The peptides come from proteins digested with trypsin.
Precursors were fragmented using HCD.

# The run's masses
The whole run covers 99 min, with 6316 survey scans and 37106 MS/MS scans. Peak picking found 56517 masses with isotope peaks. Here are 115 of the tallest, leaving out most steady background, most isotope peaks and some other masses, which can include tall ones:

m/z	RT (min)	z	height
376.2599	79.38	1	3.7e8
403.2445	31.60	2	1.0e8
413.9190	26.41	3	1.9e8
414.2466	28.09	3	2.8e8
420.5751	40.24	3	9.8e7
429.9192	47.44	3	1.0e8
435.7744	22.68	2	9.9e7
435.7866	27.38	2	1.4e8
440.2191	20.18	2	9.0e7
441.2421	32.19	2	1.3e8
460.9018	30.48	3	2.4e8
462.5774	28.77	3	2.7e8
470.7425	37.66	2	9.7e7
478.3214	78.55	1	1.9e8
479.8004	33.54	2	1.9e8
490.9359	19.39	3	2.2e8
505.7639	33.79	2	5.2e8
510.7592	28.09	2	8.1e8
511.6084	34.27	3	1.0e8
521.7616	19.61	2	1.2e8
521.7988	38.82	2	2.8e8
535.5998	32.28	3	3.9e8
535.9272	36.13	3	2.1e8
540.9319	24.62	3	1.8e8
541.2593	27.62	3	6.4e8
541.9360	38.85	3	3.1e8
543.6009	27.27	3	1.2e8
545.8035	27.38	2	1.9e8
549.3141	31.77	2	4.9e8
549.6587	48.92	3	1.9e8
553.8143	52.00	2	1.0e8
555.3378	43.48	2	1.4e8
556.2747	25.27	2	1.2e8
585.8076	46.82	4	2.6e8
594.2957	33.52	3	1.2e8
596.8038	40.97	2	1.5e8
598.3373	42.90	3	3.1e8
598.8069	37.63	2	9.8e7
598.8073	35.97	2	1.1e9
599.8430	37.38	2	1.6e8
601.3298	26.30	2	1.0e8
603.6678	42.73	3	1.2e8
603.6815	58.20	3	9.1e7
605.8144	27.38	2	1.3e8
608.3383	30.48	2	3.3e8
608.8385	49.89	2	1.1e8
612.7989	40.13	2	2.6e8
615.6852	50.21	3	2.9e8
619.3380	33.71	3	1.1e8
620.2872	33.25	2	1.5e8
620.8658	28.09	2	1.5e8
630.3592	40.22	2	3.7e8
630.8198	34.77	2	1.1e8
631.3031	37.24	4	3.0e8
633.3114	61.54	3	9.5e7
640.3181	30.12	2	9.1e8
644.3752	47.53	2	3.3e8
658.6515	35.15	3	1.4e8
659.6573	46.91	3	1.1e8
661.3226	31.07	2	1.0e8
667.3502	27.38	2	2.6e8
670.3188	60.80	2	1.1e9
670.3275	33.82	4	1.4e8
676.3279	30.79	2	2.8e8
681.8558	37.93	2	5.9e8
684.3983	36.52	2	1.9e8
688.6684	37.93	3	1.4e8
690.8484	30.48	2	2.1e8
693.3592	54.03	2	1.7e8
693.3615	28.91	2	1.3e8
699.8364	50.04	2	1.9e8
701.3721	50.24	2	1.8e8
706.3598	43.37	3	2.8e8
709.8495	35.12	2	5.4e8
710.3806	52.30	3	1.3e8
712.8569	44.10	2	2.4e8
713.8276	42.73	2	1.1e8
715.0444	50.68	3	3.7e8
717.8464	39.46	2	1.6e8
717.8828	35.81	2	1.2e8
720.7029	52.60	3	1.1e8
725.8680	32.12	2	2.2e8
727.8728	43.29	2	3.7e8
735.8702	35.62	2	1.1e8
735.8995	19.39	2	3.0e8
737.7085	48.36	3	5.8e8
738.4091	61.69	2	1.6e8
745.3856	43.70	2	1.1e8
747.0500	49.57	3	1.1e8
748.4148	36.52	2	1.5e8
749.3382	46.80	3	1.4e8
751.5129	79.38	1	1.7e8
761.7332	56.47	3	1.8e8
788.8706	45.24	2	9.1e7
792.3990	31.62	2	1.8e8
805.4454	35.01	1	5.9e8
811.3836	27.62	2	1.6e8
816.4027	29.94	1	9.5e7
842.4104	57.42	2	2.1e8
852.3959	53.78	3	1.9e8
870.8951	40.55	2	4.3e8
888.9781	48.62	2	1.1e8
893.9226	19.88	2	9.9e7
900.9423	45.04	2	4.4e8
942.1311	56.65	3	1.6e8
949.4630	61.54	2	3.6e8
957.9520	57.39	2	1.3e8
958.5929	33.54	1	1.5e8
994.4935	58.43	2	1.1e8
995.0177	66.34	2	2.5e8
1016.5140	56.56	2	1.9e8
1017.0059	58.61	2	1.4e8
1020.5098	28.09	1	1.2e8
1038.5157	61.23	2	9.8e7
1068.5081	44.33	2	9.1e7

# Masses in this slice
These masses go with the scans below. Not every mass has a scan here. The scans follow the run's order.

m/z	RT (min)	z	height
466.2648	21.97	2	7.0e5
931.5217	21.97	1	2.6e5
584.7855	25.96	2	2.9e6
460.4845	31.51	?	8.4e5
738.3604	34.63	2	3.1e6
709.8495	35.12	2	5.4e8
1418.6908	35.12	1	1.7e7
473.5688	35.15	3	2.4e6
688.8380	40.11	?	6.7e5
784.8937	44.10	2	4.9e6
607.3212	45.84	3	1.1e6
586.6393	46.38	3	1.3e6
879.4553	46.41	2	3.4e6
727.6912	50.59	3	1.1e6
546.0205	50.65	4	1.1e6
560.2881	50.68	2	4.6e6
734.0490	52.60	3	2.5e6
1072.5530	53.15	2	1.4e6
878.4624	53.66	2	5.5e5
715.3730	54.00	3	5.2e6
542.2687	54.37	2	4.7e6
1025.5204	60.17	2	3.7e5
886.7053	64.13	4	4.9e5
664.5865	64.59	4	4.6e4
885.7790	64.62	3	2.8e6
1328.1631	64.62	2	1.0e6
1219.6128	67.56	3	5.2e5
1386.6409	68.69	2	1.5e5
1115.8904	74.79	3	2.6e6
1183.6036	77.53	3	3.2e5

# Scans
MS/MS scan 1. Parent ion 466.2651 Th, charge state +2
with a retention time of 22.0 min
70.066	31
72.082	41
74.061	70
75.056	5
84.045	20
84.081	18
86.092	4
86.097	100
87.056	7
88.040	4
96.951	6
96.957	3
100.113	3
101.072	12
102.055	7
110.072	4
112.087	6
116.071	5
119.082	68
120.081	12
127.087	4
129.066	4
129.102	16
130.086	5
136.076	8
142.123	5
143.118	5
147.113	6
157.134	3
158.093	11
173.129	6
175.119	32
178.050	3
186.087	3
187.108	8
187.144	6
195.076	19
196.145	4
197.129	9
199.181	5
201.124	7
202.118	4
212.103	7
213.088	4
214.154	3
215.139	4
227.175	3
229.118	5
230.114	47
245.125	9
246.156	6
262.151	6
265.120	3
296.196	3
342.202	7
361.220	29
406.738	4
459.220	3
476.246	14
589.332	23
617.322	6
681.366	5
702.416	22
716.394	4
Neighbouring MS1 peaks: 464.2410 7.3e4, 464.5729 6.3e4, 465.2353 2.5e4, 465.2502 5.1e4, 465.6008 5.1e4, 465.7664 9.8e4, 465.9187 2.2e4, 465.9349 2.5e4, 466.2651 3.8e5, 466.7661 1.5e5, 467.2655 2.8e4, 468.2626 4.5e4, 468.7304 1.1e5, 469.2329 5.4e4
Matched peaks: y1 = 175.12, y2 = 262.15, y3 = 361.22, y4 = 476.25, y5 = 589.33, y6 = 702.42, b2 = 230.11, y1-17 = 158.09, y2-17 = 245.13, y4-17 = 459.22, y7-18^2 = 406.74, b2-18 = 212.10, b2-17 = 213.09, a1 = 74.06, a2 = 202.12, int. VS = 187.11, int. IL-28 = 199.18, int. LD-28 = 201.12, int. IL = 227.18, int. LD = 229.12, int. ILD = 342.20, immonium V = 72.08, immonium Q-17 = 84.05, immonium L/I = 86.10, immonium D = 88.04, immonium Q = 101.07, immonium R-17 = 112.09
Suggested sequence: TQILDVSR
Estimated probability: 99%
Lower-ranked matches: none found

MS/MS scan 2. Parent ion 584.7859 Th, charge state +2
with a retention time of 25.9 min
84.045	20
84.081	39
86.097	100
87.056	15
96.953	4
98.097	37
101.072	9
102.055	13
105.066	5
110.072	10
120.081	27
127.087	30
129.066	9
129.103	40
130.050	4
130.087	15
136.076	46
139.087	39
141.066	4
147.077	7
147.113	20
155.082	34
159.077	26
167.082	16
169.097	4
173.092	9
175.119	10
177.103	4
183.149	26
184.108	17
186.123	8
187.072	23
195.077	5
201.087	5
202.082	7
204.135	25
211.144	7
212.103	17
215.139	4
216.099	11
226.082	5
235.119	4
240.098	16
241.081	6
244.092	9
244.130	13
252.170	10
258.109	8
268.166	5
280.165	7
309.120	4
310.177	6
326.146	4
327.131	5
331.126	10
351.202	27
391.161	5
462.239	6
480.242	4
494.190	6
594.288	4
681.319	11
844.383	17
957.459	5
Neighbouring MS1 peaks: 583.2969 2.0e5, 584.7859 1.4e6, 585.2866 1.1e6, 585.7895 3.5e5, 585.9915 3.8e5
Matched peaks: y1 = 147.11, y5 = 594.29, y6 = 681.32, y7 = 844.38, y8 = 957.46, b2 = 212.10, y1-18 = 129.10, y1-17 = 130.09, b2-17 = 195.08, a1 = 87.06, a2 = 184.11, immonium K-17 = 84.08, immonium L/I = 86.10, immonium Y = 136.08
Suggested sequence: NPLYSSC(cam)SLK
Estimated probability: 80%
Lower-ranked matches: something unlisted (20%)

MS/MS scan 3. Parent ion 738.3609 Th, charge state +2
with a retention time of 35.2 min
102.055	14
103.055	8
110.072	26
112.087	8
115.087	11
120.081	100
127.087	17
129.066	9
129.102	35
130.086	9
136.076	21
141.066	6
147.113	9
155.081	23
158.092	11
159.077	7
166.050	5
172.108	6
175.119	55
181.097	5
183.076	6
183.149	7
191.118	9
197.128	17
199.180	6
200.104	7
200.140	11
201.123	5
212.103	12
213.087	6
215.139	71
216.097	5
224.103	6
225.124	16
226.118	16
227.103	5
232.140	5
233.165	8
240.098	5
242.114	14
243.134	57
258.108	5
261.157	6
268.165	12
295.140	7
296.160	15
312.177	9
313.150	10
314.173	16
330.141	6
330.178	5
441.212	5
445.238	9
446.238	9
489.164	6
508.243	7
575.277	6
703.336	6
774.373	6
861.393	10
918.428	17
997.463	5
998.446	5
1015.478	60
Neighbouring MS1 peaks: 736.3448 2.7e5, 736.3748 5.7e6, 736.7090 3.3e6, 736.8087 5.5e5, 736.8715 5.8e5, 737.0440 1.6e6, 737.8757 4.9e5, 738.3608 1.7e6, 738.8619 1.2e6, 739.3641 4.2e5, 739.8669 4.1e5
Matched peaks: y1 = 175.12, y3 = 446.24, y4 = 575.28, y5 = 703.34, y6 = 774.37, y8 = 918.43, y9 = 1015.48, y9^2 = 508.24, b2 = 243.13, b3 = 314.17, y1-17 = 158.09, y2-17 = 330.14, y9-18 = 997.46, y9-17 = 998.45, b2-18 = 225.12, b3-18 = 296.16, a1 = 102.06, a2 = 215.14, int. PG-28 = 127.09, int. SA-18 = 141.07, int. PG = 155.08, int. SA = 159.08, int. AQ-28 = 172.11, int. AQ = 200.10, int. GSA = 216.10, int. PGS-18 = 224.10, int. QE-18 = 240.10, int. PGS = 242.11, int. QE = 258.11, int. PGSA = 313.15, int. PGSAQ = 441.21, immonium R-17 = 112.09, immonium F = 120.08
Suggested sequence: ELAFPGSAQEVD(cam)R
Estimated probability: 70%
Lower-ranked matches: something unlisted (30%)

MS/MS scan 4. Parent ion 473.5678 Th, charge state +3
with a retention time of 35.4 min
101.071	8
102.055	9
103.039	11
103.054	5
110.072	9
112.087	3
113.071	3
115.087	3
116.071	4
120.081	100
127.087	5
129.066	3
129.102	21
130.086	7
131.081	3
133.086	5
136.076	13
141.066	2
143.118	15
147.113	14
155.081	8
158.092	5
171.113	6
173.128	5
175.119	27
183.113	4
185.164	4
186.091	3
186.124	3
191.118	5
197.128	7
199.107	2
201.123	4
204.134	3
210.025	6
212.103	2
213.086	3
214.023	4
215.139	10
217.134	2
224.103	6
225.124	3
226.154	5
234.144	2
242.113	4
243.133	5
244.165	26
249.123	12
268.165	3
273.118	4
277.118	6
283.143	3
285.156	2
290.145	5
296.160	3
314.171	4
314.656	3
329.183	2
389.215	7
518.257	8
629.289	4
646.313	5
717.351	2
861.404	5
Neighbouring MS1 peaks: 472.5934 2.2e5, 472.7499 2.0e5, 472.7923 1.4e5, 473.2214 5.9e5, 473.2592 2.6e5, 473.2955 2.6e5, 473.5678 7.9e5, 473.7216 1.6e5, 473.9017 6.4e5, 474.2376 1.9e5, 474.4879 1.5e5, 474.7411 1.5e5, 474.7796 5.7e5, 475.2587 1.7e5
Matched peaks: y1 = 175.12, y2 = 290.15, y3 = 389.22, y4 = 518.26, y5 = 646.31, y6 = 717.35, y8 = 861.40, b2 = 243.13, b3 = 314.17, y1-17 = 158.09, y2-17 = 273.12, y5-17 = 629.29, y5-18^2 = 314.66, b2-18 = 225.12, b3-18 = 296.16, a1 = 102.06, a2 = 215.14, int. PG-28 = 127.09, int. PG = 155.08, int. PGS-18 = 224.10, int. PGS = 242.11, immonium Q = 101.07, immonium R-17 = 112.09, immonium F = 120.08
Suggested sequence: ELAFPGSAQEVDR
Estimated probability: 99%
Lower-ranked matches: none found

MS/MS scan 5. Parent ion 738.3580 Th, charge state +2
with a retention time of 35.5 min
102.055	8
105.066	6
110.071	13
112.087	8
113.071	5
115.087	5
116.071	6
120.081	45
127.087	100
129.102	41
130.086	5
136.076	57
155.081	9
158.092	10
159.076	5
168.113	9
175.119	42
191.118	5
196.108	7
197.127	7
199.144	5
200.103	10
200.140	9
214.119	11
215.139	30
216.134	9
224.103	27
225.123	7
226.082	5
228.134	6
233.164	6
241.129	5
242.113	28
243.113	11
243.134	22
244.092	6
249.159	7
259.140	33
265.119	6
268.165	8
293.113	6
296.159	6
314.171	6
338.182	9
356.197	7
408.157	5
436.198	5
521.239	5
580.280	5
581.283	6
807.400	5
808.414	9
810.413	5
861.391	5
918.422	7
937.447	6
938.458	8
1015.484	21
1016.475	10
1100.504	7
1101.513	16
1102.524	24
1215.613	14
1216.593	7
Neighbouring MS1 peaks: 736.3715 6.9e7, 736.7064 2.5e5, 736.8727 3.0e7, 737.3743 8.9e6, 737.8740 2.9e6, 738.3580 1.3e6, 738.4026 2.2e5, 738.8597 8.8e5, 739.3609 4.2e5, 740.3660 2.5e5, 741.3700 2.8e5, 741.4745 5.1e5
Matched peaks: y1 = 175.12, y7 = 861.39, y8 = 918.42, y9 = 1015.48, b2 = 243.13, b3 = 314.17, y1-17 = 158.09, b2-18 = 225.12, b3-18 = 296.16, a1 = 102.06, a2 = 215.14, int. PGS-18 = 224.10, int. PGS = 242.11, immonium R-17 = 112.09, immonium F = 120.08
Suggested sequence: ELAFPGSAQE(cam)VDR
Estimated probability: 40%
Lower-ranked matches: ELAFPGSAQEVD(cam)R (30%); something unlisted (30%)
Same sequence; the site is what is uncertain.

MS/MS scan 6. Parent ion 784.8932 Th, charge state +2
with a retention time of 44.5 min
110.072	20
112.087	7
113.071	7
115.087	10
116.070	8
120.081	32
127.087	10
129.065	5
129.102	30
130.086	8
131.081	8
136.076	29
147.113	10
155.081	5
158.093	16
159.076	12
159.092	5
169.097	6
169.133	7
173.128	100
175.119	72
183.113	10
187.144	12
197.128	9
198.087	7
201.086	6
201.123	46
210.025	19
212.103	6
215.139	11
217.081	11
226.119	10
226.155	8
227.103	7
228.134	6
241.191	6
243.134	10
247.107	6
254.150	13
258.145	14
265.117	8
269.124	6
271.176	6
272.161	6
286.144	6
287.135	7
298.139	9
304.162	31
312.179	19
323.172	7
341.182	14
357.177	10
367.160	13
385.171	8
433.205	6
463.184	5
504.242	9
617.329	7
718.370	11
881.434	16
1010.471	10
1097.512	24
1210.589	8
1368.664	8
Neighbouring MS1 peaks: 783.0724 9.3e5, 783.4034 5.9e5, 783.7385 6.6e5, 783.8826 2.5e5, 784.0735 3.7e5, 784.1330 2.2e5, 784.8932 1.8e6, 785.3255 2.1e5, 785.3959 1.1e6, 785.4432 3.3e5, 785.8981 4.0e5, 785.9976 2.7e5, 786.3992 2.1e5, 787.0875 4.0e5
Matched peaks: y1 = 175.12, y2 = 304.16, y3 = 433.21, y4 = 504.24, y5 = 617.33, y6 = 718.37, y7 = 881.43, y8 = 1010.47, y9 = 1097.51, y10 = 1210.59, y12 = 1368.66, b2 = 201.12, b3 = 258.15, y1-17 = 158.09, y2-17 = 287.14, b2-18 = 183.11, b4-18 = 341.18, a2 = 173.13, int. GT-28 = 131.08, int. GT = 159.08, int. TL-28 = 187.14, int. TL-18 = 197.13, int. AE = 201.09, int. TL = 215.14, int. SE = 217.08, int. YT-18 = 247.11, int. LGT-18 = 254.15, int. YT = 265.12, int. LGT = 272.16, immonium R-17 = 112.09, immonium Y = 136.08
Suggested sequence: SLGTLSEYTIAEER
Estimated probability: 99%
Lower-ranked matches: none found

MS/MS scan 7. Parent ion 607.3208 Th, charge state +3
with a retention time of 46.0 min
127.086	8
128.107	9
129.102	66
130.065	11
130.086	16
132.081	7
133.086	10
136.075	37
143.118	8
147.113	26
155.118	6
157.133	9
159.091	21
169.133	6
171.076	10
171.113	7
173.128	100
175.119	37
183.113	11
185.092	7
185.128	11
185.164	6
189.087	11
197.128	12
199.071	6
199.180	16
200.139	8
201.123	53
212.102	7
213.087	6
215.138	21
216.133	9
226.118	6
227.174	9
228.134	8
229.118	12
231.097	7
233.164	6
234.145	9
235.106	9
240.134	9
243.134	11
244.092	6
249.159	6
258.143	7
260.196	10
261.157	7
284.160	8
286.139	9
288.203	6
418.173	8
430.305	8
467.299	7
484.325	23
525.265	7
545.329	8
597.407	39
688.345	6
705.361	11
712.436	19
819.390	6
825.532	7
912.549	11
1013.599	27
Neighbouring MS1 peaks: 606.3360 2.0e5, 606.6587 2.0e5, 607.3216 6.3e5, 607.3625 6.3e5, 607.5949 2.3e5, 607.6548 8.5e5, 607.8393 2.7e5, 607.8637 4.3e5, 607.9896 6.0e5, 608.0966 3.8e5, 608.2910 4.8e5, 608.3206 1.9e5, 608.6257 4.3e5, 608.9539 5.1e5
Matched peaks: y1 = 147.11, y2 = 260.20, y4 = 430.31, y5 = 545.33, y6 = 705.36, b2 = 216.13, b6 = 688.35, y1-18 = 129.10, y1-17 = 130.09
Suggested sequence: SKIETELSNIC(cam)N(deam)GILK
Estimated probability: 90%
Lower-ranked matches: none found

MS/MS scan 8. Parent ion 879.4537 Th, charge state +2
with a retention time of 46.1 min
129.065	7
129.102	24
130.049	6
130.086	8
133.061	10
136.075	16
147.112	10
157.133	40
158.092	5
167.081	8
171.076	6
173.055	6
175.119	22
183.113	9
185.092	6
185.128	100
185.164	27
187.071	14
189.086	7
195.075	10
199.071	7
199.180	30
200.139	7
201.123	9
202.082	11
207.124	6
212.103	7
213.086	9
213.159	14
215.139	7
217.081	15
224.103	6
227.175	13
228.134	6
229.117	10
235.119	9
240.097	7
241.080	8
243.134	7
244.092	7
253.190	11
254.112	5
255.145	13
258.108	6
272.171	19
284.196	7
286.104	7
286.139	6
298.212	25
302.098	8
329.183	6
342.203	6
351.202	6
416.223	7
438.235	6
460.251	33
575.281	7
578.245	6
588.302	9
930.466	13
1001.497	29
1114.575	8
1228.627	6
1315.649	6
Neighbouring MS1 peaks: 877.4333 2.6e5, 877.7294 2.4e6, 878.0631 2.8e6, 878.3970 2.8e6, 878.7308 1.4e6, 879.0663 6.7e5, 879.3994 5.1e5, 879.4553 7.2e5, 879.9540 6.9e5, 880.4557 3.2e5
Matched peaks: y1 = 175.12, y2 = 272.17, y4 = 460.25, y5 = 575.28, y8 = 930.47, y9 = 1001.50, y10 = 1114.58, y11 = 1228.63, y12 = 1315.65, b2 = 227.18, b3 = 342.20, y1-17 = 158.09, y2-17 = 255.15, a2 = 199.18, int. STP = 286.14
Suggested sequence: LLDTSNIANQLDSTPR
Estimated probability: 99%
Lower-ranked matches: none found

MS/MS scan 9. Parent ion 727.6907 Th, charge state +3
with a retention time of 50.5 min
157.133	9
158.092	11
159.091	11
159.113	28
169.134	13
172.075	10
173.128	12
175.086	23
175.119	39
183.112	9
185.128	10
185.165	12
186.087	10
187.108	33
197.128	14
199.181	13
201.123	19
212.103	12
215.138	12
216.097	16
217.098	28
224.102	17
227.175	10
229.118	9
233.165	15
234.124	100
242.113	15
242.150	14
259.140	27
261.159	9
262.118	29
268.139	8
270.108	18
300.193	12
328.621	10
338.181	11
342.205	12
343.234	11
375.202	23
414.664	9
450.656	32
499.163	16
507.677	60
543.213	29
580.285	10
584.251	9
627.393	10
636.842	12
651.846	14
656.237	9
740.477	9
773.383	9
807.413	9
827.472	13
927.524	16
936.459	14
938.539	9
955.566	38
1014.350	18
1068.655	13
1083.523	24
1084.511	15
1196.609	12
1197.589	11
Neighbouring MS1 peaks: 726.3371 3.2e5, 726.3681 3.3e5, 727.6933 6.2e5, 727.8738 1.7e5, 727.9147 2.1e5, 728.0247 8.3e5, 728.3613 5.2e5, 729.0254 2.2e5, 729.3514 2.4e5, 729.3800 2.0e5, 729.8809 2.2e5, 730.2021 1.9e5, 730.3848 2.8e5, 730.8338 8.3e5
Matched peaks: y3 = 343.23, y5 = 627.39, y6 = 740.48, y8 = 955.57, y9 = 1068.66, b2 = 262.12, b3 = 375.20, b6 = 656.24, b9 = 1014.35, y8-17 = 938.54, a2 = 234.12, int. LAG = 242.15, int. VIS = 300.19
Suggested sequence: NFLAGDEDNVISQIQRPVK with a calcium ion in place of two protons (+37.947 Da) (unlocalised)
Estimated probability: 90%
Lower-ranked matches: none found

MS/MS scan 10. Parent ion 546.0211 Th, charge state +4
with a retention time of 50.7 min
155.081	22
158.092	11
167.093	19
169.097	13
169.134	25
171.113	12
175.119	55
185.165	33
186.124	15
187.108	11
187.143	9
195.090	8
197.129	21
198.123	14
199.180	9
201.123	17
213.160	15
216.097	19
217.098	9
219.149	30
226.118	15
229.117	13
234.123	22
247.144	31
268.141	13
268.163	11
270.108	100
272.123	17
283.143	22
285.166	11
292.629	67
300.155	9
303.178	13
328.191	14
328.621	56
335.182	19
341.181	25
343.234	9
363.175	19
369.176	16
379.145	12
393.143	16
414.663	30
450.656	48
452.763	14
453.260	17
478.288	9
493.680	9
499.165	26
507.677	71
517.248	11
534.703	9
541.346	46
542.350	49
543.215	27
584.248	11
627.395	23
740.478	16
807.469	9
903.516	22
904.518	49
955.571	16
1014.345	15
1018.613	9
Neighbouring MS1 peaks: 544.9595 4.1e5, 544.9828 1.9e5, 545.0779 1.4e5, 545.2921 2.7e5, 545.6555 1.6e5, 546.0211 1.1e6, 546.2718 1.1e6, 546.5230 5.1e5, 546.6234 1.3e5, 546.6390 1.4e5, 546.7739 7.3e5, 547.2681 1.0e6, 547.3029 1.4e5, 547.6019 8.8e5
Matched peaks: y3 = 343.23, y5 = 627.40, y6 = 740.48, y8 = 955.57, y8^2 = 478.29, b9 = 1014.35, a2 = 234.12
Suggested sequence: NFLAGDEDNVISQIQRPVK plus a calcium ion in place of two protons (+37.947 Da), site not determined
Estimated probability: 40%
Lower-ranked matches: something unlisted (60%)

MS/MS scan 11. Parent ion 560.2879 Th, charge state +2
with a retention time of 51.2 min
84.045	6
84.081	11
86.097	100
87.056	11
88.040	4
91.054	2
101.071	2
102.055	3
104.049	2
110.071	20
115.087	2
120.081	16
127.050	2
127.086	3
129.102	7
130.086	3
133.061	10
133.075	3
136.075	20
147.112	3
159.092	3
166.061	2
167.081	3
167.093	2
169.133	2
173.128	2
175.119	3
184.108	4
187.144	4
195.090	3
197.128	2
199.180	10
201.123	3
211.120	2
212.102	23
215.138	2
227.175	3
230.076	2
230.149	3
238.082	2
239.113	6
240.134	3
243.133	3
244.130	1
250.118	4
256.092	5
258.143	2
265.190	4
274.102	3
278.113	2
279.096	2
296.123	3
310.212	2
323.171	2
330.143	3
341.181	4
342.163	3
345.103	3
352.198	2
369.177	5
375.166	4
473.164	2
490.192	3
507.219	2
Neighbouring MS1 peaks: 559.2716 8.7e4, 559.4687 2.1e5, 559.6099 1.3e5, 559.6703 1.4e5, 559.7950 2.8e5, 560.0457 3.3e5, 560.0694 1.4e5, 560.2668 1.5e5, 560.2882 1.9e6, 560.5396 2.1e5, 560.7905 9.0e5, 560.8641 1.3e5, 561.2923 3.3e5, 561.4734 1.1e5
Matched peaks: y1 = 133.06, y2 = 296.12, y4 = 507.22, b3 = 274.10, y2-18 = 278.11, y2-17 = 279.10, y4-17 = 490.19, b3-18 = 256.09, b4-18 = 369.18, a1 = 102.06, int. SL-28 = 173.13, int. PN-28 = 184.11, int. LL-28 = 199.18, int. SL = 201.12, int. PN = 212.10, int. LL = 227.18, int. GSL-18 = 240.13, int. GSL = 258.14, int. PNY = 375.17, immonium E-18 = 84.05, immonium L/I = 86.10, immonium N = 87.06, immonium Y = 136.08
Suggested sequence: EGSLLLPNYN
Estimated probability: 45%
Lower-ranked matches: something unlisted (55%)

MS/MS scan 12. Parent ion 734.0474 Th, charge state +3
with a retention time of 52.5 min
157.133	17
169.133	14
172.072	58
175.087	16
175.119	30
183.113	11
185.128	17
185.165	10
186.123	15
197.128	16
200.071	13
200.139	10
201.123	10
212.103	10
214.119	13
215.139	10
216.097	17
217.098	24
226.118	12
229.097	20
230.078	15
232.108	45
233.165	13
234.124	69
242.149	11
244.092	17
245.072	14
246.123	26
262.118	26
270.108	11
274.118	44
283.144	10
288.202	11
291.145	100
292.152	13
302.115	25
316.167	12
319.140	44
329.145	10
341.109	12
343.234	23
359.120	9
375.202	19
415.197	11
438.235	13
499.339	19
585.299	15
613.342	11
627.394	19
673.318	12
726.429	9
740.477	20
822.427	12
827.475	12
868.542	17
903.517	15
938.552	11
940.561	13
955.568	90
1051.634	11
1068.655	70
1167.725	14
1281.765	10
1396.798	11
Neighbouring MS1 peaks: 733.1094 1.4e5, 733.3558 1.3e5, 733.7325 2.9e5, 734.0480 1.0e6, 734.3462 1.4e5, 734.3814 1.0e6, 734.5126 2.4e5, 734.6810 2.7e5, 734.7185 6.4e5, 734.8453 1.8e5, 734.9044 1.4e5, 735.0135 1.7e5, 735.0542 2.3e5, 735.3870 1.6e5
Compared with scan 9, this peptide measures about 19.07 Da heavier. Shared peaks include scan 9's y3, y5, y6, y8 and y9.
Matched peaks: y3 = 343.23, y4 = 499.34, y5 = 627.39, y6 = 740.48, y7 = 868.54, y8 = 955.57, y9 = 1068.66, y10 = 1167.73, y11 = 1281.77, y12 = 1396.80, b1 = 172.07, b2 = 319.14, y8-17 = 938.55, y9-17 = 1051.63, b2-17 = 302.12, b3-17 = 415.20, a2 = 291.15, int. LA-28 = 157.13, int. PV-28 = 169.13, int. IS-18 = 183.11, int. LA = 185.13, int. NV-28 = 186.12, int. PV = 197.13, int. IS = 201.12, int. NV = 214.12, int. SQ = 216.10, int. DN = 230.08, int. QI = 242.15, int. AGD = 244.09, int. DNV = 329.15, int. EDN-18 = 341.11, int. EDN = 359.12
Suggested sequence: (cam)-NFLAGDEDNVISQIQRPVK
Estimated probability: 70%
Lower-ranked matches: something unlisted (30%)

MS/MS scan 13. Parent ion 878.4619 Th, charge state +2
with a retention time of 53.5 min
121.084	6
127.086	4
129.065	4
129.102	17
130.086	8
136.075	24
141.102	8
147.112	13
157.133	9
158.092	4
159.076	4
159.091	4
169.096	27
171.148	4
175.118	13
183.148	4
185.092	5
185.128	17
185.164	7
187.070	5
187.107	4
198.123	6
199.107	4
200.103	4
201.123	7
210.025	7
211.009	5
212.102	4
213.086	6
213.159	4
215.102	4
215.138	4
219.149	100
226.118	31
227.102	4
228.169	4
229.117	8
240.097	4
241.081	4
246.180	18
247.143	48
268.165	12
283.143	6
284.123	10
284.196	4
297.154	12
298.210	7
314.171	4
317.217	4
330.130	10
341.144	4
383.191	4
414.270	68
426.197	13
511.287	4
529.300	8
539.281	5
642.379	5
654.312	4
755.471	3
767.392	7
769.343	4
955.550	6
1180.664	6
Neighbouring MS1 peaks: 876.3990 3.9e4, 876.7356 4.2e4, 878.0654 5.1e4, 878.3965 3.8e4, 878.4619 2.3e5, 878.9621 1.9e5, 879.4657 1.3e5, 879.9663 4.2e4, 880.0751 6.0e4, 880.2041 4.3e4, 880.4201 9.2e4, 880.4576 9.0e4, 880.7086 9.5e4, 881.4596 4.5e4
Matched peaks: y1 = 147.11, y2 = 246.18, y3 = 317.22, y4 = 414.27, y5 = 529.30, y6 = 642.38, y7 = 755.47, y9 = 955.55, y11 = 1180.66, b2 = 247.14, y1-18 = 129.10, y1-17 = 130.09, y2-18 = 228.17, y5-18 = 511.29, a2 = 219.15, int. PA-28 = 141.10, int. PA = 169.10, int. DP-28 = 185.09, int. VD-28 = 187.11, int. PQ-28 = 198.12, int. QA = 200.10, int. ID-28 = 201.12, int. DP = 213.09, int. VD = 215.10, int. PQ = 226.12, int. ID = 229.12, int. PAV = 268.17, int. DPA = 284.12, int. PQA = 297.15, int. VVD = 314.17, int. VDD = 330.13, int. DPQ = 341.14, int. DPAV = 383.19, int. PQAE = 426.20, int. PQAEL = 539.28
Suggested sequence: FVVDDPQAELIDPAVK
Estimated probability: 99%
Lower-ranked matches: none found

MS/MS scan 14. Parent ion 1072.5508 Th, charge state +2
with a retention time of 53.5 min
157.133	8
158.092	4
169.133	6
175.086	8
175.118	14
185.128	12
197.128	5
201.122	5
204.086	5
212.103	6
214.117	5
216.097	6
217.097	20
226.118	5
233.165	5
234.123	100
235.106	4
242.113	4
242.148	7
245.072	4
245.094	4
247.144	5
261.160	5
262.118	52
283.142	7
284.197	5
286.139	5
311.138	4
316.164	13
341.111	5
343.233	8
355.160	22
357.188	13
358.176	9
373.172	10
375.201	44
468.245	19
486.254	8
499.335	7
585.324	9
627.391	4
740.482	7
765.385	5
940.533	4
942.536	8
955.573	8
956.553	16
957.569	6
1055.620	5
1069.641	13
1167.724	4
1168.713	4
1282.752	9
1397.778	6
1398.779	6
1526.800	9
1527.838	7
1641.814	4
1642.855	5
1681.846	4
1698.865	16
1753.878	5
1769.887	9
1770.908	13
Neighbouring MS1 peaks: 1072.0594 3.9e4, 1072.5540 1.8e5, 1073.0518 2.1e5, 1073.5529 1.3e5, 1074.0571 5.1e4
Compared with scan 9, this peptide measures about 36.96 Da lighter. Shared peaks include scan 9's b2, b3, y3, y5 and y6.
Matched peaks: y3 = 343.23, y4 = 499.34, y5 = 627.39, y6 = 740.48, y8 = 956.55, y9 = 1069.64, y10 = 1168.71, y11 = 1282.75, y12 = 1397.78, y13 = 1526.80, y14 = 1641.81, y15 = 1698.87, y16 = 1769.89, b2 = 262.12, b3 = 375.20, y15-17 = 1681.85, b2-17 = 245.09, b3-18 = 357.19, b3-17 = 358.18, a2 = 234.12, int. LA-28 = 157.13, int. PV-28 = 169.13, int. LA = 185.13, int. PV = 197.13, int. IS = 201.12, int. NV = 214.12, int. FL-28 = 233.17, int. IQ = 242.15, int. FL = 261.16, y12 iso1 = 1398.78
Suggested sequence: NFLAGDEDNVISQ(deam)IQRPVK
Estimated probability: 95%
Lower-ranked matches: none found

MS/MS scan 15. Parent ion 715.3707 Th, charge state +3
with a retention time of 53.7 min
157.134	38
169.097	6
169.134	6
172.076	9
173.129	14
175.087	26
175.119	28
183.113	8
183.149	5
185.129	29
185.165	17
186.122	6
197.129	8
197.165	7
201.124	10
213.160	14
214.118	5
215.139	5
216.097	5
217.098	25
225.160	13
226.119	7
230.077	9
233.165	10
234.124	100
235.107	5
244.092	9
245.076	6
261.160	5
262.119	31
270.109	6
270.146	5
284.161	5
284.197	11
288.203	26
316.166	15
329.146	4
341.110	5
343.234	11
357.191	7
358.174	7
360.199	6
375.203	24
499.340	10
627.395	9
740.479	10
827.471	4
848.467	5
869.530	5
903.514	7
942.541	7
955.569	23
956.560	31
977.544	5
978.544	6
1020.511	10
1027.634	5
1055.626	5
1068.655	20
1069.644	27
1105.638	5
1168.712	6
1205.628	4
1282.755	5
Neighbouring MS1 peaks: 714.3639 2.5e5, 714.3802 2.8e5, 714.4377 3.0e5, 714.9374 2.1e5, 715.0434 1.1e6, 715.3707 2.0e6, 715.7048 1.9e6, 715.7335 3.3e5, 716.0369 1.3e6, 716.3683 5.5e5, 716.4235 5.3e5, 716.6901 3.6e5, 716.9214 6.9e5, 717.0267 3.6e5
The same neutral mass as scan 14, in a different charge state and at about the same time. Recurring here: scan 14's y3, y4, y5, y6, y8, y9, y10 and y11.
Matched peaks: y3 = 343.23, y4 = 499.34, y5 = 627.40, y6 = 740.48, y7 = 869.53, y8 = 956.56, y9 = 1069.64, y10 = 1168.71, y11 = 1282.76, b2 = 262.12, b3 = 375.20, b3-18 = 357.19, b3-17 = 358.17, a2 = 234.12, int. AGD = 244.09, int. DNV = 329.15
Suggested sequence: NFLAGDEDNVISQ(deam)IQRPVK
Estimated probability: 95%
Lower-ranked matches: none found

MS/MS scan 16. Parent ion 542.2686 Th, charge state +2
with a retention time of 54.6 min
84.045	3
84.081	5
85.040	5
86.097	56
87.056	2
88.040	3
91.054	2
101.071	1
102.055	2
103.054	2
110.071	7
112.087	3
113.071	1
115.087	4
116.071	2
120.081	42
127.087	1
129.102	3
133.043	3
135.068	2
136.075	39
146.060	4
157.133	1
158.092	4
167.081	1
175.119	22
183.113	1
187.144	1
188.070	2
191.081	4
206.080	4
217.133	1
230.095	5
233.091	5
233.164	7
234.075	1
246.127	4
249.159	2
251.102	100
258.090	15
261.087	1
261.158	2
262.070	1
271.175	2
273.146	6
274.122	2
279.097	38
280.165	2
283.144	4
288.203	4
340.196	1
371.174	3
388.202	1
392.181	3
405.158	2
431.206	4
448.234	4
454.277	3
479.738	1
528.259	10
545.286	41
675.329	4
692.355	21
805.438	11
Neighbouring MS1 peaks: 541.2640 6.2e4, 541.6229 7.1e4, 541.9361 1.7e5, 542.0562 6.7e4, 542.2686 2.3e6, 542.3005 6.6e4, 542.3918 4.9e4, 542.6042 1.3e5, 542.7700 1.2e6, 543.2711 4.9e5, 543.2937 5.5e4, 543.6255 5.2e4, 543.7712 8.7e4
Matched peaks: y1 = 175.12, y2 = 288.20, y3 = 448.23, y4 = 545.29, y4^2 = 273.15, y5 = 692.36, y6 = 805.44, b2 = 279.10, b3 = 392.18, y1-17 = 158.09, y2-17 = 271.18, y3-17 = 431.21, y4-17 = 528.26, y5-17 = 675.33, b2-18 = 261.09, a1 = 88.04, a2 = 251.10, int. PC(cam)-28 = 230.10, int. LF-28 = 233.16, int. C(cam)L-28 = 246.13, int. PC(cam) = 258.09, int. LF = 261.16, int. C(cam)L = 274.12, int. PC(cam)L = 371.17, int. FPC(cam) = 405.16, immonium L/I = 86.10, immonium R-17 = 112.09, immonium F = 120.08, immonium C(cam) = 133.04, immonium Y = 136.08
Suggested sequence: DYLFPC(cam)LR
Estimated probability: 80%
Lower-ranked matches: DYIFPC(cam)LR (15%)
Mass alone cannot separate the I and L versions.

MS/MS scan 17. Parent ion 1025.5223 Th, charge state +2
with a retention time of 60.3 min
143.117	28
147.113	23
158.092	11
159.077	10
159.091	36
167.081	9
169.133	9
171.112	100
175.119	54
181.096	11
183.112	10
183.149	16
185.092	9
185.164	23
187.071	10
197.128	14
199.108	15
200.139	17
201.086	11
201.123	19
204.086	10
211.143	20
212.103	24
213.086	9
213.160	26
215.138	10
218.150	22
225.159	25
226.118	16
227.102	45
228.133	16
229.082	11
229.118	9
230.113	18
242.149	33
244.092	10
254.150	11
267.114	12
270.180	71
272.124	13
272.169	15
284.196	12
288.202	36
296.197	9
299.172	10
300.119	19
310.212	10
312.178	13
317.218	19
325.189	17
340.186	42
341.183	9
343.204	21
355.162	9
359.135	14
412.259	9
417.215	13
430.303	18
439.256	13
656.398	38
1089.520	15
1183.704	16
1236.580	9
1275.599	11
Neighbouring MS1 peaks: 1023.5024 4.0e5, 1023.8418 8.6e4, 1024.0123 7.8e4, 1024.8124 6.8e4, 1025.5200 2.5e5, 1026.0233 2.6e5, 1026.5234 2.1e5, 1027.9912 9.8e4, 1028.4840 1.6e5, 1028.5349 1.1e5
Matched peaks: y1 = 147.11, y2 = 218.15, y3 = 317.22, y4 = 430.30, y6 = 656.40, y10 = 1089.52, y11 = 1275.60, b2 = 171.11, b3 = 270.18, y2-18 = 200.14, y2-17 = 201.12, a2 = 143.12, int. AVL = 284.20, int. PEL = 340.19, int. WGD = 359.14, int. PELV = 439.26, immonium W = 159.09
Suggested sequence: VAVLQTYWGDC(cam)TPELVAK
Estimated probability: 99%
Lower-ranked matches: none found

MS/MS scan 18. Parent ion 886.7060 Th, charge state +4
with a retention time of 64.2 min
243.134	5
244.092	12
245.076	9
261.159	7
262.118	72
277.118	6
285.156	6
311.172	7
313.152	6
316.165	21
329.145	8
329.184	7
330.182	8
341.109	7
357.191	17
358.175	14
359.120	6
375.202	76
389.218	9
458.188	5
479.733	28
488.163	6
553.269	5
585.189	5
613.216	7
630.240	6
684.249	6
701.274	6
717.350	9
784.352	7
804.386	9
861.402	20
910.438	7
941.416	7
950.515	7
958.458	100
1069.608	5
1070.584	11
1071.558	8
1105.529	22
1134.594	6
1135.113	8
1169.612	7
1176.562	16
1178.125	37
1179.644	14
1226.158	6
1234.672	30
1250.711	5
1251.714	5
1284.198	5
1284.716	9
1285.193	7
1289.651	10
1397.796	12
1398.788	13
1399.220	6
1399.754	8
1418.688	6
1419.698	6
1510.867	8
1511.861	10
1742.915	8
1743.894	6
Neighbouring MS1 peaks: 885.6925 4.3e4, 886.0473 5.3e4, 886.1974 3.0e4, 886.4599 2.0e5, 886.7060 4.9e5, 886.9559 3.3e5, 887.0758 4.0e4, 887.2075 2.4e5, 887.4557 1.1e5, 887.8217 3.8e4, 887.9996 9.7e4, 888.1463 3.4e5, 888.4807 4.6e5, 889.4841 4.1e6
Matched peaks: y3 = 389.22, y6 = 717.35, y7 = 804.39, y8 = 861.40, y9 = 958.46, y9^2 = 479.73, y10 = 1105.53, y10^2 = 553.27, y11 = 1176.56, y12 = 1289.65, y13 = 1418.69, y16 = 1742.92, y19^2 = 1070.58, y20^2 = 1134.59, y21^2 = 1178.13, y22^2 = 1234.67, y23^2 = 1284.20, b2 = 262.12, b3 = 375.20, y21-17^2 = 1169.61, y22-17^2 = 1226.16, b3-18 = 357.19, b3-17 = 358.18, int. EL = 243.13, int. AGD = 244.09, int. DE = 245.08, int. FL = 261.16, int. ISQ-18 = 311.17, int. PGSA = 313.15, int. AFP = 316.17, int. DNV = 329.15, int. ISQ = 329.18, int. EDN-18 = 341.11, int. EDN = 359.12, int. EDNV = 458.19, y13 iso1 = 1419.70
Suggested sequence: NFLAGDEDNVISQIQRPVKELAFPGSAQEVDR isolated at M+1
Estimated probability: 95%
Lower-ranked matches: none found

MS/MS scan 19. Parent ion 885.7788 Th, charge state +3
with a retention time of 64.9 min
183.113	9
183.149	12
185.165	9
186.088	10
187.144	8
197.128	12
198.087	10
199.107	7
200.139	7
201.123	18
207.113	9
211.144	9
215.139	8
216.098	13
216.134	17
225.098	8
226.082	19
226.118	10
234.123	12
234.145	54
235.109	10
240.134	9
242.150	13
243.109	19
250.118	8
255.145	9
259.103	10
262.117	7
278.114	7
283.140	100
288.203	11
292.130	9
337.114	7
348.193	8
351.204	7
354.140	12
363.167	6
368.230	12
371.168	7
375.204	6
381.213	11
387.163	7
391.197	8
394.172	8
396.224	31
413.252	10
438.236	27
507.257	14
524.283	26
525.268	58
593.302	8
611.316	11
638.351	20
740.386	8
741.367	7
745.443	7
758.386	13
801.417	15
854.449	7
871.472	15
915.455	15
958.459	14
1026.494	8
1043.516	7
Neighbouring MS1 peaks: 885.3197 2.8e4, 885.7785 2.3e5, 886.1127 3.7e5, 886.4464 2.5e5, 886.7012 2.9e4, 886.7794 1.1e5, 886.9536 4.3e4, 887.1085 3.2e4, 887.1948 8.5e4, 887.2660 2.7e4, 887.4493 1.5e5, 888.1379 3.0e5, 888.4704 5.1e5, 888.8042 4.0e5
Matched peaks: y2 = 234.15, y3 = 381.21, y4 = 438.24, y5 = 525.27, y6 = 638.35, y7 = 801.42, y8 = 915.46, y9 = 1043.52, b3 = 283.14, b4 = 396.22, b5 = 524.28, b6 = 611.32, b7 = 758.39, b8 = 871.47, y2-18 = 216.13, y9-17 = 1026.49, b5-17 = 507.26, b6-18 = 593.30, b8-17 = 854.45, a3 = 255.15, a4 = 368.23, int. LS-18 = 183.11, int. GQ = 186.09, int. QS-18 = 198.09, int. LS = 201.12, int. SF-28 = 207.11, int. QS = 216.10, int. SF = 235.11, int. QL = 242.15, int. NQ = 243.11, int. NY-28 = 250.12, int. SGN = 259.10, int. NY = 278.11, int. SGF = 292.13, int. SFL = 348.19, int. QSF = 363.17, int. QNQ = 371.17, int. SGNQ = 387.16, int. NYL = 391.20
Suggested sequence: PGQLQSFLLSGNQNQQNYLSGFSK
Estimated probability: 99%
Lower-ranked matches: none found

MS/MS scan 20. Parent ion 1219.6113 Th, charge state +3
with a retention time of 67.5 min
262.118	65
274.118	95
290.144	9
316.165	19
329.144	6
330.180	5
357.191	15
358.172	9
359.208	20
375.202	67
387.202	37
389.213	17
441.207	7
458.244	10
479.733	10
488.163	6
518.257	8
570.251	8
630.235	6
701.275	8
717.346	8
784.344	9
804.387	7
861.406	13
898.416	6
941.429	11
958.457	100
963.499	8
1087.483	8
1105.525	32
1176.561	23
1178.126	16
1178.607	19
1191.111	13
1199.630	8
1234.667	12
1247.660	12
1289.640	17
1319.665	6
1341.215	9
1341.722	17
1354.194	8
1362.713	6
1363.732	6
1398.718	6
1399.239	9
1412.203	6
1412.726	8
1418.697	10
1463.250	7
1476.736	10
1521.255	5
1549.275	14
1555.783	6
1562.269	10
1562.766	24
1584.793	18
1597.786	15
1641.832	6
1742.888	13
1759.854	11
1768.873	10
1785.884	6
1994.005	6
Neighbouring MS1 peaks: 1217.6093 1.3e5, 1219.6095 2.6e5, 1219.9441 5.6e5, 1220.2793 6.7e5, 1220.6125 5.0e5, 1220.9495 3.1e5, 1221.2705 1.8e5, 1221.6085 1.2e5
Matched peaks: no ion series assigned
Suggested sequence: none found

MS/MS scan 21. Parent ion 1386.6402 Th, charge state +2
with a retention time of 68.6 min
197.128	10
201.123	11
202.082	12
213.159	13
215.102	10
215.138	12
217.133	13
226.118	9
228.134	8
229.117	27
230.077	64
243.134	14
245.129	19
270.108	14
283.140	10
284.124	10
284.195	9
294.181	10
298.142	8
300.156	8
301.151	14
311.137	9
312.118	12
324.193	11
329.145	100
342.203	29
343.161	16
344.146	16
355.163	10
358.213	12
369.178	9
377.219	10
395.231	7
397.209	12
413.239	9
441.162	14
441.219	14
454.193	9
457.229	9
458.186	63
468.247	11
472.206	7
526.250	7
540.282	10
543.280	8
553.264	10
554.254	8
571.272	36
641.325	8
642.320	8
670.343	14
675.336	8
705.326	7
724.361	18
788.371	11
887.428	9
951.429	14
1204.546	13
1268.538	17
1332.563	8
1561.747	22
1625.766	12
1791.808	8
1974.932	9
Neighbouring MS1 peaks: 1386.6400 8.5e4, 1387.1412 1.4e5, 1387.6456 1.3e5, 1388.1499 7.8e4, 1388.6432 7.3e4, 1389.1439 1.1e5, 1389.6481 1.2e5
Matched peaks: y2 = 294.18, y3 = 441.22, y5 = 705.33, y10 = 1332.56, b2 = 230.08, b3 = 329.15, b4 = 458.19, b5 = 571.27, b6 = 670.34, y3-64 = 377.22, y4-64 = 540.28, y5-64 = 641.33, y7-64 = 951.43, y13-64 = 1625.77, b3-18 = 311.14, b3-17 = 312.12, b4-17 = 441.16, b5-18 = 553.26, b5-17 = 554.25, b7-17 = 724.36, a2 = 202.08, a3 = 301.15, a5 = 543.28, int. IT-18 = 197.13, int. VE-28 = 201.12, int. LV = 213.16, int. DV = 215.10, int. IT = 215.14, int. PF-28 = 217.13, int. IN = 228.13, int. VE = 229.12, int. EL = 243.13, int. PF = 245.13, int. LVA = 284.20, int. VEL-18 = 324.19, int. VEL = 342.20, int. IND = 343.16, int. DVE = 344.15, int. PFI = 358.21, int. ELVA = 413.24, int. DVEL = 457.23, int. PFITTD = 675.34
Suggested sequence: NDVELVAINDPFITTDYM(ox)TYM(ox)FK
Estimated probability: 90%
Lower-ranked matches: none found

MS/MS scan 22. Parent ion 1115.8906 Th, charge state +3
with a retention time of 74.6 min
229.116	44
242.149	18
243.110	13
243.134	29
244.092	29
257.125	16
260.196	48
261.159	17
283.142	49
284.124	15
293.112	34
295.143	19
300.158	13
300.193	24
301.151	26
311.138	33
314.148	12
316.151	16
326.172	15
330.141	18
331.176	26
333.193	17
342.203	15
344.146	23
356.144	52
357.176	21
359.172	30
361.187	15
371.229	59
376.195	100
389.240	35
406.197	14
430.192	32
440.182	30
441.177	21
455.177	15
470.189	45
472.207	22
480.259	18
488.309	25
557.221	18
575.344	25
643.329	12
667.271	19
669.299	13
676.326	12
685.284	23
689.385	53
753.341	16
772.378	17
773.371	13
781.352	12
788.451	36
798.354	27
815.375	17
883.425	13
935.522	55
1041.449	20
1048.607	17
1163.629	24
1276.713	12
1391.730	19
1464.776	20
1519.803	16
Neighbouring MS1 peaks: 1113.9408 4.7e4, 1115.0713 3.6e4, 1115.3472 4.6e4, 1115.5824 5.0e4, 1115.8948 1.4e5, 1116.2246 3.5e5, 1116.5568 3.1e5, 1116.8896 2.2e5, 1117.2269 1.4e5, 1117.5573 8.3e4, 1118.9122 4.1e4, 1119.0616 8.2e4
Matched peaks: no ion series assigned
Suggested sequence: unassigned

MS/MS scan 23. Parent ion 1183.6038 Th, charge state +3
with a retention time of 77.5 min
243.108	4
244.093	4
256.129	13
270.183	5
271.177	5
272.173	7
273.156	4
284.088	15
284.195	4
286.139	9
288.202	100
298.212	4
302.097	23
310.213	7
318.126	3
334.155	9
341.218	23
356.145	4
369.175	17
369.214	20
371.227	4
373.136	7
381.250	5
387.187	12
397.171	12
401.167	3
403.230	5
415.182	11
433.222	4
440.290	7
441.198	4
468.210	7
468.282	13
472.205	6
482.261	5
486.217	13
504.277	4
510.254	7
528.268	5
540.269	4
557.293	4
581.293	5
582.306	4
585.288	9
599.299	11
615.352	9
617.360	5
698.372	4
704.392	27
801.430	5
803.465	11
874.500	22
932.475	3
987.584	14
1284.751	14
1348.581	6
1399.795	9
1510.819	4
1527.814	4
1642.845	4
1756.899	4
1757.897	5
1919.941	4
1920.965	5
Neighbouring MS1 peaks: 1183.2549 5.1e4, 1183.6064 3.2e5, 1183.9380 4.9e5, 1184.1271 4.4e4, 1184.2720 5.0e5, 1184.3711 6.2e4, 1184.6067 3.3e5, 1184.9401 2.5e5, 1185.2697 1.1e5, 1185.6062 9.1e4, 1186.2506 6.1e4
Matched peaks: y2 = 288.20, y3 = 403.23, y4 = 504.28, y5 = 617.36, y6 = 704.39, y7 = 803.47, y8 = 874.50, y9 = 987.58, y12 = 1284.75, y13 = 1399.80, y15 = 1642.85, y16 = 1756.90, b3 = 302.10, b4 = 415.18, b5 = 528.27, b6 = 599.30, b7 = 698.37, y2-17 = 271.18, y14-17 = 1510.82, b3-18 = 284.09, b4-18 = 397.17, b5-18 = 510.25, b6-18 = 581.29, a4 = 387.19, int. DQ = 244.09, int. PTG = 256.13, int. GIV = 270.18, int. IAV = 284.20, int. GDI = 286.14, int. IIA = 298.21, int. PVI = 310.21, int. WM = 318.13, int. FW = 334.16, int. AVPT = 369.21, int. TGIV = 371.23, int. IAVP = 381.25, int. VFW = 433.22, int. PTGIV = 468.28, int. PTGIVF = 615.35, y16 iso1 = 1757.90
Suggested sequence: EGDIIAVPTGIVFWMYNDQDTPVIAVSLTDIR
Estimated probability: 99%
Lower-ranked matches: none found

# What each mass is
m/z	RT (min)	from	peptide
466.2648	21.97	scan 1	TQILDVSR
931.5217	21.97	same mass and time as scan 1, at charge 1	TQILDVSR
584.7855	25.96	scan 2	NPLYSSC(cam)SLK (uncertain)
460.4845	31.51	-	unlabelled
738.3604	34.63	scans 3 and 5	ELAFPGSAQEVD(cam)R (uncertain)
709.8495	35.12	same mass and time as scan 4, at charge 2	ELAFPGSAQEVDR
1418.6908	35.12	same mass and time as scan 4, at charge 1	ELAFPGSAQEVDR
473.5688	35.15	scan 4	ELAFPGSAQEVDR
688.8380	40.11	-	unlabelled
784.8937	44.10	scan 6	SLGTLSEYTIAEER
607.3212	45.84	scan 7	SKIETELSNIC(cam)N(deam)GILK
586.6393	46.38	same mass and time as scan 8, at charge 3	LLDTSNIANQLDSTPR
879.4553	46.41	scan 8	LLDTSNIANQLDSTPR
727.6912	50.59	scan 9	NFLAGDEDNVISQIQRPVK, carrying a calcium ion in place of two protons (+37.947 Da) at an undetermined site
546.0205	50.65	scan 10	NFLAGDEDNVISQIQRPVK + a calcium ion in place of two protons (+37.947 Da) (site open) (only a guess)
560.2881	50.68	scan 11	EGSLLLPNYN (only a guess)
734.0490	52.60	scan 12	(cam)-NFLAGDEDNVISQIQRPVK (uncertain)
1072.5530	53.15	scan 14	NFLAGDEDNVISQ(deam)IQRPVK
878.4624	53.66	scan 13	FVVDDPQAELIDPAVK
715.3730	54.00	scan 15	NFLAGDEDNVISQ(deam)IQRPVK
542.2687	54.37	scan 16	DYLFPC(cam)LR (I or L uncertain)
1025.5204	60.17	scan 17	VAVLQTYWGDC(cam)TPELVAK
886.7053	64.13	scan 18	NFLAGDEDNVISQIQRPVKELAFPGSAQEVDR isolated at M+1
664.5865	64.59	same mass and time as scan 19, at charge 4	PGQLQSFLLSGNQNQQNYLSGFSK
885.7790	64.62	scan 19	PGQLQSFLLSGNQNQQNYLSGFSK
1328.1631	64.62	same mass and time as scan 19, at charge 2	PGQLQSFLLSGNQNQQNYLSGFSK
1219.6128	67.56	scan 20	unlabelled
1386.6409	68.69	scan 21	NDVELVAINDPFITTDYM(ox)TYM(ox)FK
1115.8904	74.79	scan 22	unlabelled
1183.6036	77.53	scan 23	EGDIIAVPTGIVFWMYNDQDTPVIAVSLTDIR